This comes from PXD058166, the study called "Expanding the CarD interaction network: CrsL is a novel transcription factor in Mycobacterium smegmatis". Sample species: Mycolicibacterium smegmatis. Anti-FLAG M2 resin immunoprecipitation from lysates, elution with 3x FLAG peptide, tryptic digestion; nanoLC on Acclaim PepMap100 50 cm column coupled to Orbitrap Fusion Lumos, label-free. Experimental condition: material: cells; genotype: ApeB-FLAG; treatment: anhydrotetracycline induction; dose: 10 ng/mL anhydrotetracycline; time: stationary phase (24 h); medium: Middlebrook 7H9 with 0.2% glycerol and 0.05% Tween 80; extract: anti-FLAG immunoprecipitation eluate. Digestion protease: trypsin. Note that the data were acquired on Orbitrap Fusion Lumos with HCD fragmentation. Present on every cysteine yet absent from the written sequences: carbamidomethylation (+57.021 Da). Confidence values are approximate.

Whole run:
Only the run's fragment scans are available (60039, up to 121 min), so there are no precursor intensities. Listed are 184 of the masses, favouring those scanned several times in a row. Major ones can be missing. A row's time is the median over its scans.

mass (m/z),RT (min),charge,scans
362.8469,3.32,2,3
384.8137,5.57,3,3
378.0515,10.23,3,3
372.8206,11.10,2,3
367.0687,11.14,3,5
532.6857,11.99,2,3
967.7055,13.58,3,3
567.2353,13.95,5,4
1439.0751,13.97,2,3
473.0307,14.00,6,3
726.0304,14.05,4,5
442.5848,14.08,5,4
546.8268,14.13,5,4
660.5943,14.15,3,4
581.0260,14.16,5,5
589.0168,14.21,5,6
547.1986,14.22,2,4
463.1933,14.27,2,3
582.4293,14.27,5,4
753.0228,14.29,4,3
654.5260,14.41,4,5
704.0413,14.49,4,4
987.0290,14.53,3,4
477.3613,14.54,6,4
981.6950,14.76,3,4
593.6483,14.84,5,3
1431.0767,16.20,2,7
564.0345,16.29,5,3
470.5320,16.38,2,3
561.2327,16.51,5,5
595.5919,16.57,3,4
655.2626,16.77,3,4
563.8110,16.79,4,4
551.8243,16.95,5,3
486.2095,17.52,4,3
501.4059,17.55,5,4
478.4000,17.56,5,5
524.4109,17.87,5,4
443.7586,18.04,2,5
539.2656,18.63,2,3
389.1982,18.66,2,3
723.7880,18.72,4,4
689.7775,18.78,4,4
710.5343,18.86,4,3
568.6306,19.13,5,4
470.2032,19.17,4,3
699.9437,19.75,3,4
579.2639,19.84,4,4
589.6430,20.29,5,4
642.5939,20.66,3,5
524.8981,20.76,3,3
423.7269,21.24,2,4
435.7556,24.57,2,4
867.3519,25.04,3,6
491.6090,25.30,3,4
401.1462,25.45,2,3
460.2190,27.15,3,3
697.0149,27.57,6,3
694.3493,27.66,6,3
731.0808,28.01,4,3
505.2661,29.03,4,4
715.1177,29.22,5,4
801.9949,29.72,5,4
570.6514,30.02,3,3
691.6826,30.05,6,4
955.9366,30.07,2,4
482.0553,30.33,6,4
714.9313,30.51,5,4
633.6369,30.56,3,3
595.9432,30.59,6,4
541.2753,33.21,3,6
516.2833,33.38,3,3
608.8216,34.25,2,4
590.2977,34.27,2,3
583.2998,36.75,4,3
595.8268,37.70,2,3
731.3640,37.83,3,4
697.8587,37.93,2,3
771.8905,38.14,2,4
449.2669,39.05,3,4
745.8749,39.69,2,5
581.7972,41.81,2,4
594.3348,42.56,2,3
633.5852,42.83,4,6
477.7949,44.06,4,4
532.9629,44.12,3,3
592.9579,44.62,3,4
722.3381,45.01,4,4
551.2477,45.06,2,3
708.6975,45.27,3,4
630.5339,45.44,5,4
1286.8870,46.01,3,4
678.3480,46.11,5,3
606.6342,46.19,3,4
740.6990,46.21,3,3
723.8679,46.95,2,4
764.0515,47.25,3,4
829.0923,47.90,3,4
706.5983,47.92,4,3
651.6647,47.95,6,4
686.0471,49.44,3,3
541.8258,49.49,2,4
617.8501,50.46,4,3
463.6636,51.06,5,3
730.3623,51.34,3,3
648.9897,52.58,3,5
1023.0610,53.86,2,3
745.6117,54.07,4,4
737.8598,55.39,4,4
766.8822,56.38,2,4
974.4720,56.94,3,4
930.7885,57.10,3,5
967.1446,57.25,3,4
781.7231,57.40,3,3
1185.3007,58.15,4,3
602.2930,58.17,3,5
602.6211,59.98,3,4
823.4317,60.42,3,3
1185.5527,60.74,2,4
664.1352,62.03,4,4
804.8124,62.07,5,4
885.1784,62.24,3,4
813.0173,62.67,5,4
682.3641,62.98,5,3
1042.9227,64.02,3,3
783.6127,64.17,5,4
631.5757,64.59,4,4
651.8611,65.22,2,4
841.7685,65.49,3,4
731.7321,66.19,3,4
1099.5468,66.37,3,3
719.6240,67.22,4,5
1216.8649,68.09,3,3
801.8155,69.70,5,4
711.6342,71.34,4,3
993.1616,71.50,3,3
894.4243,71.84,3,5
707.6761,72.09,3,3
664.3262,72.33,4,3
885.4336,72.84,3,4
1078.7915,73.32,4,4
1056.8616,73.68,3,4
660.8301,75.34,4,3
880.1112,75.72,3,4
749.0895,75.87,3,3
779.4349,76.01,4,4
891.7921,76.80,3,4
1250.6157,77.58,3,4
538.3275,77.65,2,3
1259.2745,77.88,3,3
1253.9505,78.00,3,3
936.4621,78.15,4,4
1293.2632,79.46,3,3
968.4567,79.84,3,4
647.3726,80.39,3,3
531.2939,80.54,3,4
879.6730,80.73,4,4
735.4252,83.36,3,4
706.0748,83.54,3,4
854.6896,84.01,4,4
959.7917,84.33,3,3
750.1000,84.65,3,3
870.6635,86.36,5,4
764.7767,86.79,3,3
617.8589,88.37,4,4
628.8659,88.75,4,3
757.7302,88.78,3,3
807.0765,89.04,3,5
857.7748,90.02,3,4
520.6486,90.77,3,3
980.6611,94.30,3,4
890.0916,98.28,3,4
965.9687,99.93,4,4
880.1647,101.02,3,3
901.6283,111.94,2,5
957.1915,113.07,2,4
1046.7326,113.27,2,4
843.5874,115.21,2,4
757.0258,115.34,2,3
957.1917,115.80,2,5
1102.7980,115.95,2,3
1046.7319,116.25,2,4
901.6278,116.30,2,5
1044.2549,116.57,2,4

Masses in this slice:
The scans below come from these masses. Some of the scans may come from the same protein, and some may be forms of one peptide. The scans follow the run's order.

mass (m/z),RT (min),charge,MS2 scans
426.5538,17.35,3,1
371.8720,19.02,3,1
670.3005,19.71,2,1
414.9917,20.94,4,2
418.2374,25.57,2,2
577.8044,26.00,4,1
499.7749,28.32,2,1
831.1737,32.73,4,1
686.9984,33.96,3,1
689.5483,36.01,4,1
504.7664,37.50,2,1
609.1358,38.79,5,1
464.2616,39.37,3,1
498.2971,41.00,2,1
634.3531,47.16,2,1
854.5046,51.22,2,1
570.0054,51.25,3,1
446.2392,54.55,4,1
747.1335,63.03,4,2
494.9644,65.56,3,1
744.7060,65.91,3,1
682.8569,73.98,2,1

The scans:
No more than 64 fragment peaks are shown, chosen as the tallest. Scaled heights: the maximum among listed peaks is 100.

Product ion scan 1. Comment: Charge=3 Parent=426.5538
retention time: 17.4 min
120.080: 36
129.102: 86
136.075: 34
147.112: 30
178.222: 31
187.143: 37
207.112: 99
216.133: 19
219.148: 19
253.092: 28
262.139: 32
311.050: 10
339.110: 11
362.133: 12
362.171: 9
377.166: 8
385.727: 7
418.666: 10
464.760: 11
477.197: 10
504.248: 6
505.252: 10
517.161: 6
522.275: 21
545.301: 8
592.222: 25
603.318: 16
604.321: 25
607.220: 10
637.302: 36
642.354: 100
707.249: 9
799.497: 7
Marked peaks: 545.301 [y4], 642.354 [y5], 385.727 [y6^2], 464.760 [y8^2], 522.275 [y9^2], 207.112 [a2], 120.080 [immonium F]
Suggested sequence: SFDASKPIQER (very likely, 90%)

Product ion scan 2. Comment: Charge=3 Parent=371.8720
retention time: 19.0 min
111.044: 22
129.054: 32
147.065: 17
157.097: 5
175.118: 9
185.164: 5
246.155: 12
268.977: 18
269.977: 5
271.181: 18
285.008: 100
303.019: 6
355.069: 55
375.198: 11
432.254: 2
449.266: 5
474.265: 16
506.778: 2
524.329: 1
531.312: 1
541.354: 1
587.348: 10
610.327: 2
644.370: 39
Marked peaks: 175.118 [y1], 541.354 [y4], 271.181 [y4^2], 449.266 [y7^2], 506.778 [y8^2], 524.329 [y4-NH3]
Suggested sequence: TDLQDPIRR (very likely, 90%)

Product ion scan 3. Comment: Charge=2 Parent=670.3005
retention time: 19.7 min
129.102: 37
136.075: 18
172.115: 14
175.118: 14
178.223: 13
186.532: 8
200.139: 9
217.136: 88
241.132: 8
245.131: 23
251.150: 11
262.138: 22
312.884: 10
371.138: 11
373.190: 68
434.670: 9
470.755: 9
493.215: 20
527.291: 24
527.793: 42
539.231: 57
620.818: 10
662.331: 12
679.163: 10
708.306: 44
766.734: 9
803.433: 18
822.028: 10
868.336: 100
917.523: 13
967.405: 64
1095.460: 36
Marked peaks: 175.118 [y1], 493.215 [y4], 708.306 [y6], 868.336 [y7], 434.670 [y7^2], 967.405 [y8], 1095.460 [y9], 245.131 [b2], 373.190 [b3], 539.231 [y9-H2O^2], 217.136 [a2]
Suggested sequence: MIQVCSQCGTR (near certain, 99%)

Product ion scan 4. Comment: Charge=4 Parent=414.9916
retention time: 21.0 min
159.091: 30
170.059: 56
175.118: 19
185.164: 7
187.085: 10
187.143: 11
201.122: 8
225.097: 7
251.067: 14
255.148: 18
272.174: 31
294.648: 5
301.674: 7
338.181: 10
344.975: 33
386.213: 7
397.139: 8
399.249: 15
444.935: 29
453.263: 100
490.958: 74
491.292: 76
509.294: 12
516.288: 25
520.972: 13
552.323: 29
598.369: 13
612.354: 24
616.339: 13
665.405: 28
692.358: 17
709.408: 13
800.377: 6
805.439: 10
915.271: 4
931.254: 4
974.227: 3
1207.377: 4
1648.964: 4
Marked peaks: 175.118 [y1], 612.354 [y5], 709.408 [y6], 516.288 [y10^2], 453.263 [y13^3], 490.958 [y14^3], 159.091 [immonium W], 491.292 [y14^3 M+1]
Suggested sequence: WIAVRPGAPPPSRPR (near certain, 99%)

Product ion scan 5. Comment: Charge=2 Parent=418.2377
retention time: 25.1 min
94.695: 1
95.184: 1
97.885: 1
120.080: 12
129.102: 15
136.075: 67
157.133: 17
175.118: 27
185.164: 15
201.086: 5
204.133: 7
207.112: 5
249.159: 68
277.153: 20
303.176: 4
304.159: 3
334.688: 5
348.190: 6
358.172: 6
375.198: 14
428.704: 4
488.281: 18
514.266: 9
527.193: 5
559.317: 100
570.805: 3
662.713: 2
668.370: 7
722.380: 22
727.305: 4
Marked peaks: 175.118 [y1], 304.159 [y2], 375.198 [y3], 488.281 [y4], 559.317 [y5], 722.380 [y6], 277.153 [b2], 348.190 [b3], 358.172 [y3-NH3], 249.159 [a2], 201.086 [int(AE)], 136.075 [immonium Y]
Suggested sequence: LYALAER (near certain, 99%)

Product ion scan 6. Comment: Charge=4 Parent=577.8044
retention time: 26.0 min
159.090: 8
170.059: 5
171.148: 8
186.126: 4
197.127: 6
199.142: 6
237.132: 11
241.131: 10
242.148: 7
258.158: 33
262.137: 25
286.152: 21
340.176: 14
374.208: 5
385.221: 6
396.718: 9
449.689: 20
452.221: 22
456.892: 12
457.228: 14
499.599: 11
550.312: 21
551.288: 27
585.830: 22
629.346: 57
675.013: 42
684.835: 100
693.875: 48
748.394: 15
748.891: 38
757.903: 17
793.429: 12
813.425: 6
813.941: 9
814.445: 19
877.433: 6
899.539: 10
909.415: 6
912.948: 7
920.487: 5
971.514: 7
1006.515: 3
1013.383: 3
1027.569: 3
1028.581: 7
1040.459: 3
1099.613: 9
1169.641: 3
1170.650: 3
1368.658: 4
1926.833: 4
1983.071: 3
Marked peaks: 1368.658 [y16], 684.835 [y16^2], 456.892 [y16^3], 748.891 [y17^2], 877.433 [y20^2], 912.948 [y21^2], 675.013 [y23^3], 286.152 [b2], 385.221 [b3], 258.158 [a2], 159.090 [immonium W], 457.228 [y16^3 M+1]
Suggested sequence: WVVVAEGAKPPAGPGGPHGSGPAGR (very likely, 90%)

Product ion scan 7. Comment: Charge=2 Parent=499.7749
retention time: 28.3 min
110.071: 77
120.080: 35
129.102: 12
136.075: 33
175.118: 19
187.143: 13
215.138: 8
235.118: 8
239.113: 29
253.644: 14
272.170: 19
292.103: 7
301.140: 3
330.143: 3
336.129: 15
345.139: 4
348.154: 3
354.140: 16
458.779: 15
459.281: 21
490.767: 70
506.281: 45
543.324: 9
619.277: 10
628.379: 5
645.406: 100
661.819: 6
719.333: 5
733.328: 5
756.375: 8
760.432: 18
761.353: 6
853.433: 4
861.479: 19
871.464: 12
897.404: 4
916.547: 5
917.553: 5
Marked peaks: 175.118 [y1], 645.406 [y5], 760.432 [y6], 861.479 [y7], 239.113 [b2], 354.140 [b3], 628.379 [y5-NH3], 336.129 [b3-H2O], 490.767 [parent-H2O^2], 110.071 [immonium H], 120.080 [immonium F]
Suggested sequence: HTDPLLFR (likely, 75%)

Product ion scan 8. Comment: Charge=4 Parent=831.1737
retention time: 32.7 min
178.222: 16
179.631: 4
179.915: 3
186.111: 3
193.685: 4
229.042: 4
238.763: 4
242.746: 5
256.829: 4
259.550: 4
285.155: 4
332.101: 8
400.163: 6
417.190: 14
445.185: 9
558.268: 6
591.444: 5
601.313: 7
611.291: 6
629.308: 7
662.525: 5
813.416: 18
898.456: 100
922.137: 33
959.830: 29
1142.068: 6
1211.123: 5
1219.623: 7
Marked peaks: 1219.623 [y21^2], 813.416 [y21^3], 898.456 [y24^3], 922.137 [y25^3], 959.830 [y26^3], 332.101 [b4], 445.185 [b5], 558.268 [b6], 629.308 [b7], 611.291 [b7-H2O], 417.190 [a5], 601.313 [a7], 285.155 [int(GGGL)]
Suggested sequence: CGGGLLAPSAPESQWASPPRQPQQPQRPPAR (toss-up, 60%)

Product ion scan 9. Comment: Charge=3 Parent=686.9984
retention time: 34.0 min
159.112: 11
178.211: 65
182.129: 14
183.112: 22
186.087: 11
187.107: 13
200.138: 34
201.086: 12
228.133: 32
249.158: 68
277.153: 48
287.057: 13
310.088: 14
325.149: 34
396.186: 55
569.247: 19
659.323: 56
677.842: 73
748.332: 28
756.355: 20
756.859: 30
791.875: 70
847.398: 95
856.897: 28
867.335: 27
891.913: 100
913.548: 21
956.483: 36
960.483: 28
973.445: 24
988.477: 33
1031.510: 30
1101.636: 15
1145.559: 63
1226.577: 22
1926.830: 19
Marked peaks: 569.247 [y4], 1226.577 [y10], 756.355 [y13^2], 791.875 [y14^2], 891.913 [y16^2], 973.445 [y17^2], 277.153 [b2], 847.398 [y15-H2O^2], 249.158 [a2], 756.859 [y13^2 M+1]
Suggested sequence: LYAEAGLDGEKETIAYCR (very likely, 90%)

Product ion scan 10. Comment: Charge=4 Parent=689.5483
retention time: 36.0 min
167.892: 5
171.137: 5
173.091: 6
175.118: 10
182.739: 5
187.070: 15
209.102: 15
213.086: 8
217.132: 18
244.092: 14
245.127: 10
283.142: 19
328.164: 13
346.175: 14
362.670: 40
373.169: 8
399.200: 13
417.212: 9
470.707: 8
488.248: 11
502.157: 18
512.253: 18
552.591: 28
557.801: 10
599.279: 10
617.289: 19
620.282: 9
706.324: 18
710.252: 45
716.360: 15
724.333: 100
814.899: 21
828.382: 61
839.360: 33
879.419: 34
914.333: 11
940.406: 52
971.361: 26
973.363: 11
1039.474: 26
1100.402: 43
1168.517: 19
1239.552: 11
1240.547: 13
Marked peaks: 175.118 [y1], 512.253 [y4], 724.333 [y6], 362.670 [y6^2], 839.360 [y7], 940.406 [y8], 470.707 [y8^2], 1039.474 [y9], 1168.517 [y10], 1239.552 [y11], 620.282 [y11^2], 706.324 [y13^2], 828.382 [y15^2], 552.591 [y15^3], 209.102 [b2], 710.252 [b6], 914.333 [b8], 971.361 [b9], 1100.402 [b10], 173.091 [int(TA)], 187.070 [int(GE)], 213.086 [int(PD)], 217.132 [int(PF-CO)], 244.092 [int(GGE)], 245.127 [int(PF)], 328.164 [int(PFT-H2O)], 346.175 [int(PFT)], 373.169 [int(TAAE)], 417.212 [int(PFTA)], 488.248 [int(PFTAA)], 502.157 [int(PDCE)], 617.289 [int(PFTAAE)], 1240.547 [y11 M+1]
Suggested sequence: AHPDCEFGGEPFTAAEVTDPDEHAR (near certain, 99%)

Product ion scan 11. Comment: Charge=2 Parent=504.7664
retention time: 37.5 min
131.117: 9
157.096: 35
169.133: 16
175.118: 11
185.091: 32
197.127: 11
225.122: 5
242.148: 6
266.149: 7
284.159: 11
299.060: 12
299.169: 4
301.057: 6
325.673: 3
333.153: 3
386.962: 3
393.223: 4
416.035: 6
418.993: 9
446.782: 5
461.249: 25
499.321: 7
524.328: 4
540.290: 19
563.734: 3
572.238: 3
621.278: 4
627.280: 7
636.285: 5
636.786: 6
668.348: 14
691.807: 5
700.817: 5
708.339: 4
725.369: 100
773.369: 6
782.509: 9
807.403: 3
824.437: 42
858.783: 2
Marked peaks: 175.118 [y1], 393.223 [y3], 540.290 [y4], 668.348 [y5], 725.369 [y6], 824.437 [y7], 461.249 [y8^2], 185.091 [b2], 284.159 [b3], 708.339 [y6-NH3], 807.403 [y7-NH3], 266.149 [b3-H2O], 157.096 [a2], 169.133 [int(PV-CO)], 197.127 [int(PV)], 333.153 [int(GQF)]
Suggested sequence: SPVGQFFAR (near certain, 99%)

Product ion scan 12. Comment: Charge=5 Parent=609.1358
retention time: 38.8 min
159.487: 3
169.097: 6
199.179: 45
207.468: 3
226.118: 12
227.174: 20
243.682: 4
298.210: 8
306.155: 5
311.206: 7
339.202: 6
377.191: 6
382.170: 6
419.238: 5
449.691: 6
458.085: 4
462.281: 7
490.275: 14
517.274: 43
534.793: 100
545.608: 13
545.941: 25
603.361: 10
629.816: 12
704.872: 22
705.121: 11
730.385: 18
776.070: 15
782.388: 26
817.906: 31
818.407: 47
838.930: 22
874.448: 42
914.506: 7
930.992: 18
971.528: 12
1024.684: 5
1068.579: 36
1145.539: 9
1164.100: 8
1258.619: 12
Marked peaks: 517.274 [y4], 730.385 [y6], 914.506 [y8], 971.528 [y9], 1068.579 [y10], 534.793 [y10^2], 776.070 [y21^3], 227.174 [b2], 298.210 [b3], 603.361 [b6], 930.992 [b17^2], 199.179 [a2], 169.097 [int(AP)], 226.118 [int(PQ)], 306.155 [int(PAH)], 339.202 [int(LPQ)], 377.191 [int(APAH)], 419.238 [int(PAHL)]
Suggested sequence: ILAPAHLPQEQSQRPGHIPGAINVPWSK (very likely, 90%)

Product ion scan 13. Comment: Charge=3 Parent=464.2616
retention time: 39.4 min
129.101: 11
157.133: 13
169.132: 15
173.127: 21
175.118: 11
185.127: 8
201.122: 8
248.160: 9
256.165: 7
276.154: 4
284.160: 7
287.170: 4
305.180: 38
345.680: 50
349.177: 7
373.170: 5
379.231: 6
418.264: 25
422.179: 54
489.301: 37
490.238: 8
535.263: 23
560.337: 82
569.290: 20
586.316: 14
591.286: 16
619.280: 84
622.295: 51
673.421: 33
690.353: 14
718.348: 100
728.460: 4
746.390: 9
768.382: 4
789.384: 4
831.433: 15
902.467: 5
Marked peaks: 248.160 [y2], 305.180 [y3], 418.264 [y4], 489.301 [y5], 560.337 [y6], 673.421 [y7], 490.238 [b4], 619.280 [b5], 718.348 [b6], 831.433 [b7], 902.467 [b8], 129.101 [y1-H2O], 287.170 [y3-H2O], 201.122 [y4-NH3^2], 591.286 [a5], 690.353 [a6], 157.133 [int(IA-CO)], 185.127 [int(IA)], 256.165 [int(IAA)]
Suggested sequence: AFRDEVIAAIGTK (near certain, 99%)

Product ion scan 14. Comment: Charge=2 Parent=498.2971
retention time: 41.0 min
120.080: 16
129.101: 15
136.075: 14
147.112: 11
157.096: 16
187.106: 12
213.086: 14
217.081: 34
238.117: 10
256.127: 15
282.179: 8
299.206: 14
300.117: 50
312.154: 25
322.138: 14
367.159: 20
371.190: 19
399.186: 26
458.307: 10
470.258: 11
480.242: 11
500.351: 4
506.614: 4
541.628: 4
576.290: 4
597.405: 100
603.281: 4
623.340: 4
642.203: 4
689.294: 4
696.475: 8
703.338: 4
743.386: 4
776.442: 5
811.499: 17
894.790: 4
Marked peaks: 500.351 [y4], 597.405 [y5], 299.206 [y5^2], 696.475 [y6], 811.499 [y7], 300.117 [b3], 399.186 [b4], 157.096 [a2], 371.190 [a4], 213.086 [int(PD)], 312.154 [int(PDV)]
Suggested sequence: SPDVPVLLR (near certain, 99%)

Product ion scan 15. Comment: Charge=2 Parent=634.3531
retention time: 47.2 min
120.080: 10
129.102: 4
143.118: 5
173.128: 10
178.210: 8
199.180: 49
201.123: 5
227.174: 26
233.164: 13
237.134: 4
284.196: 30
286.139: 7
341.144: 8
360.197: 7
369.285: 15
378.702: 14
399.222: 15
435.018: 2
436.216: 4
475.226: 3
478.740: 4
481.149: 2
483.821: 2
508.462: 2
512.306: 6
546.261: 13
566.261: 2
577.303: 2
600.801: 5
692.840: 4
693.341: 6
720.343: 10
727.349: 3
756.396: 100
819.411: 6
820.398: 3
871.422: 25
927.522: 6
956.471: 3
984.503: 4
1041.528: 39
Marked peaks: 360.197 [y3], 475.226 [y4], 546.261 [y5], 756.396 [y7], 378.702 [y7^2], 871.422 [y8], 436.216 [y8^2], 984.503 [y9], 1041.528 [y10], 227.174 [b2], 284.196 [b3], 512.306 [b5], 199.180 [a2], 286.139 [int(GLD)], 399.222 [int(LGLD)]
Suggested sequence: ILGLDPIADNAR (near certain, 99%)

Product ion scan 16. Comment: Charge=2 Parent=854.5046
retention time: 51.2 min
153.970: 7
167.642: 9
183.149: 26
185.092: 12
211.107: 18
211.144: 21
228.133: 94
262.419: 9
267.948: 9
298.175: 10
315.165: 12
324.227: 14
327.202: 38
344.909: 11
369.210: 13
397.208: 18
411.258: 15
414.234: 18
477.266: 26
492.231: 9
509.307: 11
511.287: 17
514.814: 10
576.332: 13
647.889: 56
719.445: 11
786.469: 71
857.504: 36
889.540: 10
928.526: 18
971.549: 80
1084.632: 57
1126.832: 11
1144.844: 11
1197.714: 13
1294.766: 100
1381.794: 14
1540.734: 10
Marked peaks: 477.266 [y5], 576.332 [y6], 786.469 [y8], 857.504 [y9], 971.549 [y10], 1084.632 [y11], 1197.714 [y12], 1294.766 [y13], 647.889 [y13^2], 1381.794 [y14], 228.133 [b2], 327.202 [b3], 414.234 [b4], 511.287 [b5], 211.107 [b2-NH3], 397.208 [b4-NH3], 719.445 [b7-H2O], 183.149 [int(PI-CO)], 185.092 [int(SP)], 211.144 [int(PI)], 298.175 [int(SPI)], 324.227 [int(PII)], 411.258 [int(SPII)], 509.307 [int(PIINA)]
Suggested sequence: INVSPIINAPLVTTGAK (near certain, 99%)

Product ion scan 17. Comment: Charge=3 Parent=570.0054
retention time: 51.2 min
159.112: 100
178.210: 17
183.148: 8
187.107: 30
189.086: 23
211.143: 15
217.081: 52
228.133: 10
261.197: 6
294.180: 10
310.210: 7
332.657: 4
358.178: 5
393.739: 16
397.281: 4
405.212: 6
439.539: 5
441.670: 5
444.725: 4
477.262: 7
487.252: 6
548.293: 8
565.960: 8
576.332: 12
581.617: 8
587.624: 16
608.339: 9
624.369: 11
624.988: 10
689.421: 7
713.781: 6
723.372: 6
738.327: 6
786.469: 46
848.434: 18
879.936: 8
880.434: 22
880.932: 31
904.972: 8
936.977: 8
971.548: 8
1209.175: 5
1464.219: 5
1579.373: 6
Same neutral mass as scan 16, in a different charge state and at about the same time. The peaks in common include that scan's b2, y5, y6, y8 and y10.
Marked peaks: 477.262 [y5], 576.332 [y6], 689.421 [y7], 786.469 [y8], 393.739 [y8^2], 971.548 [y10], 228.133 [b2], 624.369 [b6]
Suggested sequence: INVSPIINAPLVTTGAK (very likely, 90%)

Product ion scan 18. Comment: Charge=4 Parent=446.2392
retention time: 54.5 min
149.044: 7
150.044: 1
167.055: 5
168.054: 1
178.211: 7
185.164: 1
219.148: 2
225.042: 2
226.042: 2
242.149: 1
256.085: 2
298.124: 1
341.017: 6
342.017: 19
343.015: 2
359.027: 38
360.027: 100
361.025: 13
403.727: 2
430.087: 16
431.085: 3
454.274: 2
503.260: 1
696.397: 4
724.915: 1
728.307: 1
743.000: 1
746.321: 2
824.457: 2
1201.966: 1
Marked peaks: 454.274 [y4], 696.397 [y6], 824.457 [y7], 746.321 [b6], 403.727 [y7-H2O^2], 728.307 [b6-H2O]
Suggested sequence: SSHTWFVLQELLGHK (very likely, 90%)

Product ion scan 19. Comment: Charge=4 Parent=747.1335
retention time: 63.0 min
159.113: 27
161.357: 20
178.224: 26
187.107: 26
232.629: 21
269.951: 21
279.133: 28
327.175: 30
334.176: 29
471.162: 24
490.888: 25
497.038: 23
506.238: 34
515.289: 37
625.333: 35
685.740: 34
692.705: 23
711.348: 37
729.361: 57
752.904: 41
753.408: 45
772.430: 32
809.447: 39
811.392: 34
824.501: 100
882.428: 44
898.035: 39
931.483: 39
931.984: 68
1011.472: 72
Marked peaks: 515.289 [y5], 772.430 [y8], 625.333 [y12^2], 752.904 [y15^2], 809.447 [y16^2], 931.483 [y18^2], 811.392 [b7], 882.428 [b8], 1011.472 [b9], 506.238 [b9^2], 753.408 [y15^2 M+1], 931.984 [y18^2 M+1]
Suggested sequence: ELREDPAAELDELAALYEGKGLSPATAR (very likely, 90%)

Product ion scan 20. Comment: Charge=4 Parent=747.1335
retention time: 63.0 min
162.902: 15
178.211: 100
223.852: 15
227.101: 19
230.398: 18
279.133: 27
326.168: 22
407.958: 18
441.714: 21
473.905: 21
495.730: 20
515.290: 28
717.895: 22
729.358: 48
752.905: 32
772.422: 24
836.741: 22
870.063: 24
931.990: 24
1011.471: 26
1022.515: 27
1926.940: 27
The same precursor as scan 19 and at about the same time. Recurring here: scan 19's b9, y5, y8 and y15^2.
Marked peaks: 515.290 [y5], 772.422 [y8], 752.905 [y15^2], 441.714 [b8^2], 1011.471 [b9]
Suggested sequence: ELREDPAAELDELAALYEGKGLSPATAR (toss-up, 60%)

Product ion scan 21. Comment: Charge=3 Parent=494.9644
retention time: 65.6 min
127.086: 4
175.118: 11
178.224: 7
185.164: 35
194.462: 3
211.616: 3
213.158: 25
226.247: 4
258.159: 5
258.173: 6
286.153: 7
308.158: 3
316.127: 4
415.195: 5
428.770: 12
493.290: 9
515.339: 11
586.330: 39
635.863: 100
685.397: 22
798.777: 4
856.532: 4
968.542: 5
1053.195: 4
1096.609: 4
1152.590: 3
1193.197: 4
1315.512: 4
Marked peaks: 175.118 [y1], 515.339 [y4], 258.173 [y4^2], 856.532 [y7], 428.770 [y7^2], 493.290 [y8^2], 586.330 [y9^2], 635.863 [y10^2], 685.397 [y11^2], 213.158 [b2], 968.542 [b8], 185.164 [a2], 258.159 [int(VW-CO)], 286.153 [int(VW)], 316.127 [int(WE)], 415.195 [int(VWE)]
Suggested sequence: IVVWELIDALRR (near certain, 99%)

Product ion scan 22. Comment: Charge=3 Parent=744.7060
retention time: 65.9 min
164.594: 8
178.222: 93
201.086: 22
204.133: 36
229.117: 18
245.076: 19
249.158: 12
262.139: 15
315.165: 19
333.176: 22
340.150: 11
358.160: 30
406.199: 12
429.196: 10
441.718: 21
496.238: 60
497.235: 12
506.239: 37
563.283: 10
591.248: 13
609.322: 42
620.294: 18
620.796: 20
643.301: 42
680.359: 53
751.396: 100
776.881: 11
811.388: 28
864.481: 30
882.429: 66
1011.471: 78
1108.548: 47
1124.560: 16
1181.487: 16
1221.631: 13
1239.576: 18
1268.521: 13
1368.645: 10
Relative to scan 19, this peptide measures about 753.41 Da lighter. The peaks in common include that scan's b7, b8, b9 and b9^2.
Marked peaks: 204.133 [y2], 333.176 [y3], 496.238 [y4], 609.322 [y5], 680.359 [y6], 751.396 [y7], 864.481 [y8], 1108.548 [y10], 1221.631 [y11], 643.301 [b5], 811.388 [b7], 406.199 [b7^2], 882.429 [b8], 441.718 [b8^2], 1011.471 [b9], 506.239 [b9^2], 1124.560 [b10], 1239.576 [b11], 620.294 [b11^2], 776.881 [b14^2], 315.165 [y3-H2O], 497.235 [b9-H2O^2], 201.086 [int(AE)], 229.117 [int(LD)], 245.076 [int(ED)], 340.150 [int(ELD-H2O)], 358.160 [int(ELD)], 429.196 [int(AELD)], 620.796 [b11^2 M+1]
Suggested sequence: ELREDPAAELDELAALYEGK (near certain, 99%)

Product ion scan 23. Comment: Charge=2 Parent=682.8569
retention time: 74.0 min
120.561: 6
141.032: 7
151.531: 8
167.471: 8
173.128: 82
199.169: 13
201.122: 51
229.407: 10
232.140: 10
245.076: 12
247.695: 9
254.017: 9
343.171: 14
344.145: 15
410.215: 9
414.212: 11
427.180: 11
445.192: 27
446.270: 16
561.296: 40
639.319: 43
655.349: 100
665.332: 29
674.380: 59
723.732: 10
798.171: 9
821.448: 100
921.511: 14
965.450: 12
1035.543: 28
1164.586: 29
Marked peaks: 232.140 [y2], 446.270 [y4], 561.296 [y5], 674.380 [y6], 821.448 [y7], 1035.543 [y9], 1164.586 [y10], 201.122 [b2], 445.192 [b4], 427.180 [b4-H2O], 173.128 [a2], 245.076 [int(ED)], 344.145 [int(EDV)]
Suggested sequence: SLEDVFLDLTGR (near certain, 99%)

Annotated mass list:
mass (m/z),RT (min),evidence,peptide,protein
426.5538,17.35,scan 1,SFDASKPIQER,Uncharacterized protein (I7F7Y9)
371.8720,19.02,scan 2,TDLQDPIRR,MSMEG_5789
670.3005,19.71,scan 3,MIQVCSQCGTR,DUF4328 domain-containing protein (I7GAT1)
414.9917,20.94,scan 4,WIAVRPGAPPPSRPR,DUF4328 domain-containing protein (I7GAT1)
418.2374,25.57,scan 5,LYALAER,Deazaflavin-dependent nitroreductase family protein (A0R2S3)
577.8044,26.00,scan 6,WVVVAEGAKPPAGPGGPHGSGPAGR,DUF4328 domain-containing protein (I7GAT1)
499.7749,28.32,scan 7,HTDPLLFR (uncertain),"Deazaflavin-dependent nitroreductase family protein (A0R2S3), if the peptide is right"
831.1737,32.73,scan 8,CGGGLLAPSAPESQWASPPRQPQQPQRPPAR (uncertain),"DUF4328 domain-containing protein (I7GAT1), if the peptide is right"
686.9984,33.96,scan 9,LYAEAGLDGEKETIAYCR,MSMEG_5789
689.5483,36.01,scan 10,AHPDCEFGGEPFTAAEVTDPDEHAR,Deazaflavin-dependent nitroreductase family protein (A0R2S3)
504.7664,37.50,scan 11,SPVGQFFAR,Deazaflavin-dependent nitroreductase family protein (A0R2S3)
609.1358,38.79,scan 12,ILAPAHLPQEQSQRPGHIPGAINVPWSK,MSMEG_5789
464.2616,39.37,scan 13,AFRDEVIAAIGTK,MSMEG_5789
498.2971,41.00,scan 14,SPDVPVLLR,ABC transporter ATP-binding protein (I7GAI5)
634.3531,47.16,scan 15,ILGLDPIADNAR,ABC transporter ATP-binding protein (I7GAI5)
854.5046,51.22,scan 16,INVSPIINAPLVTTGAK,Deazaflavin-dependent nitroreductase family protein (A0R2S3)
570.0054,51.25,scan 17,INVSPIINAPLVTTGAK,Deazaflavin-dependent nitroreductase family protein (A0R2S3)
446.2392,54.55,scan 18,SSHTWFVLQELLGHK,MSMEG_5789
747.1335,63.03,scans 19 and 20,ELREDPAAELDELAALYEGKGLSPATAR,Membrane protein (I7FHX7)
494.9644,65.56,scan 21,IVVWELIDALRR,ABC transporter ATP-binding protein (I7GAI5)
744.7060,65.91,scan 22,ELREDPAAELDELAALYEGK,Membrane protein (I7FHX7)
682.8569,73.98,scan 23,SLEDVFLDLTGR,ABC transporter ATP-binding protein (I7GAI5)

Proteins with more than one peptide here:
- Scans 2, 9, 12, 13 and 18: 5 peptides of Putative thiosulfate sulfurtransferase (MSMEG_5789, A0R4C9). These scans cover residues 49-57, 146-158, 173-200, 217-234 and 239-253 of its 277 residues.
- Scans 3, 4 and 6: 3 peptides of DUF4328 domain-containing protein (MSMEI_6256, I7GAT1). These scans cover residues 1-11, 62-76 and 316-340 of its 385 residues. Scan 8 may belong here too.
- Scans 5, 10, 11, 16 and 17: 4 peptides of Deazaflavin-dependent nitroreductase family protein (MSMEG_5215, A0R2S3). These scans cover residues 25-33, 51-67 and 106-137 of its 164 residues. Scan 7 may belong here too.
- Scans 14, 15, 21 and 23: 4 peptides of ABC transporter ATP-binding protein (MSMEI_3040, I7GAI5). These scans cover residues 16-24, 79-90, 183-194 and 307-318 of its 322 residues.
- Scans 19 and 22: 2 peptides of Membrane protein (MSMEI_1901, I7FHX7). These scans cover residues 93-120 of its 237 residues. Scan 20 may belong here too.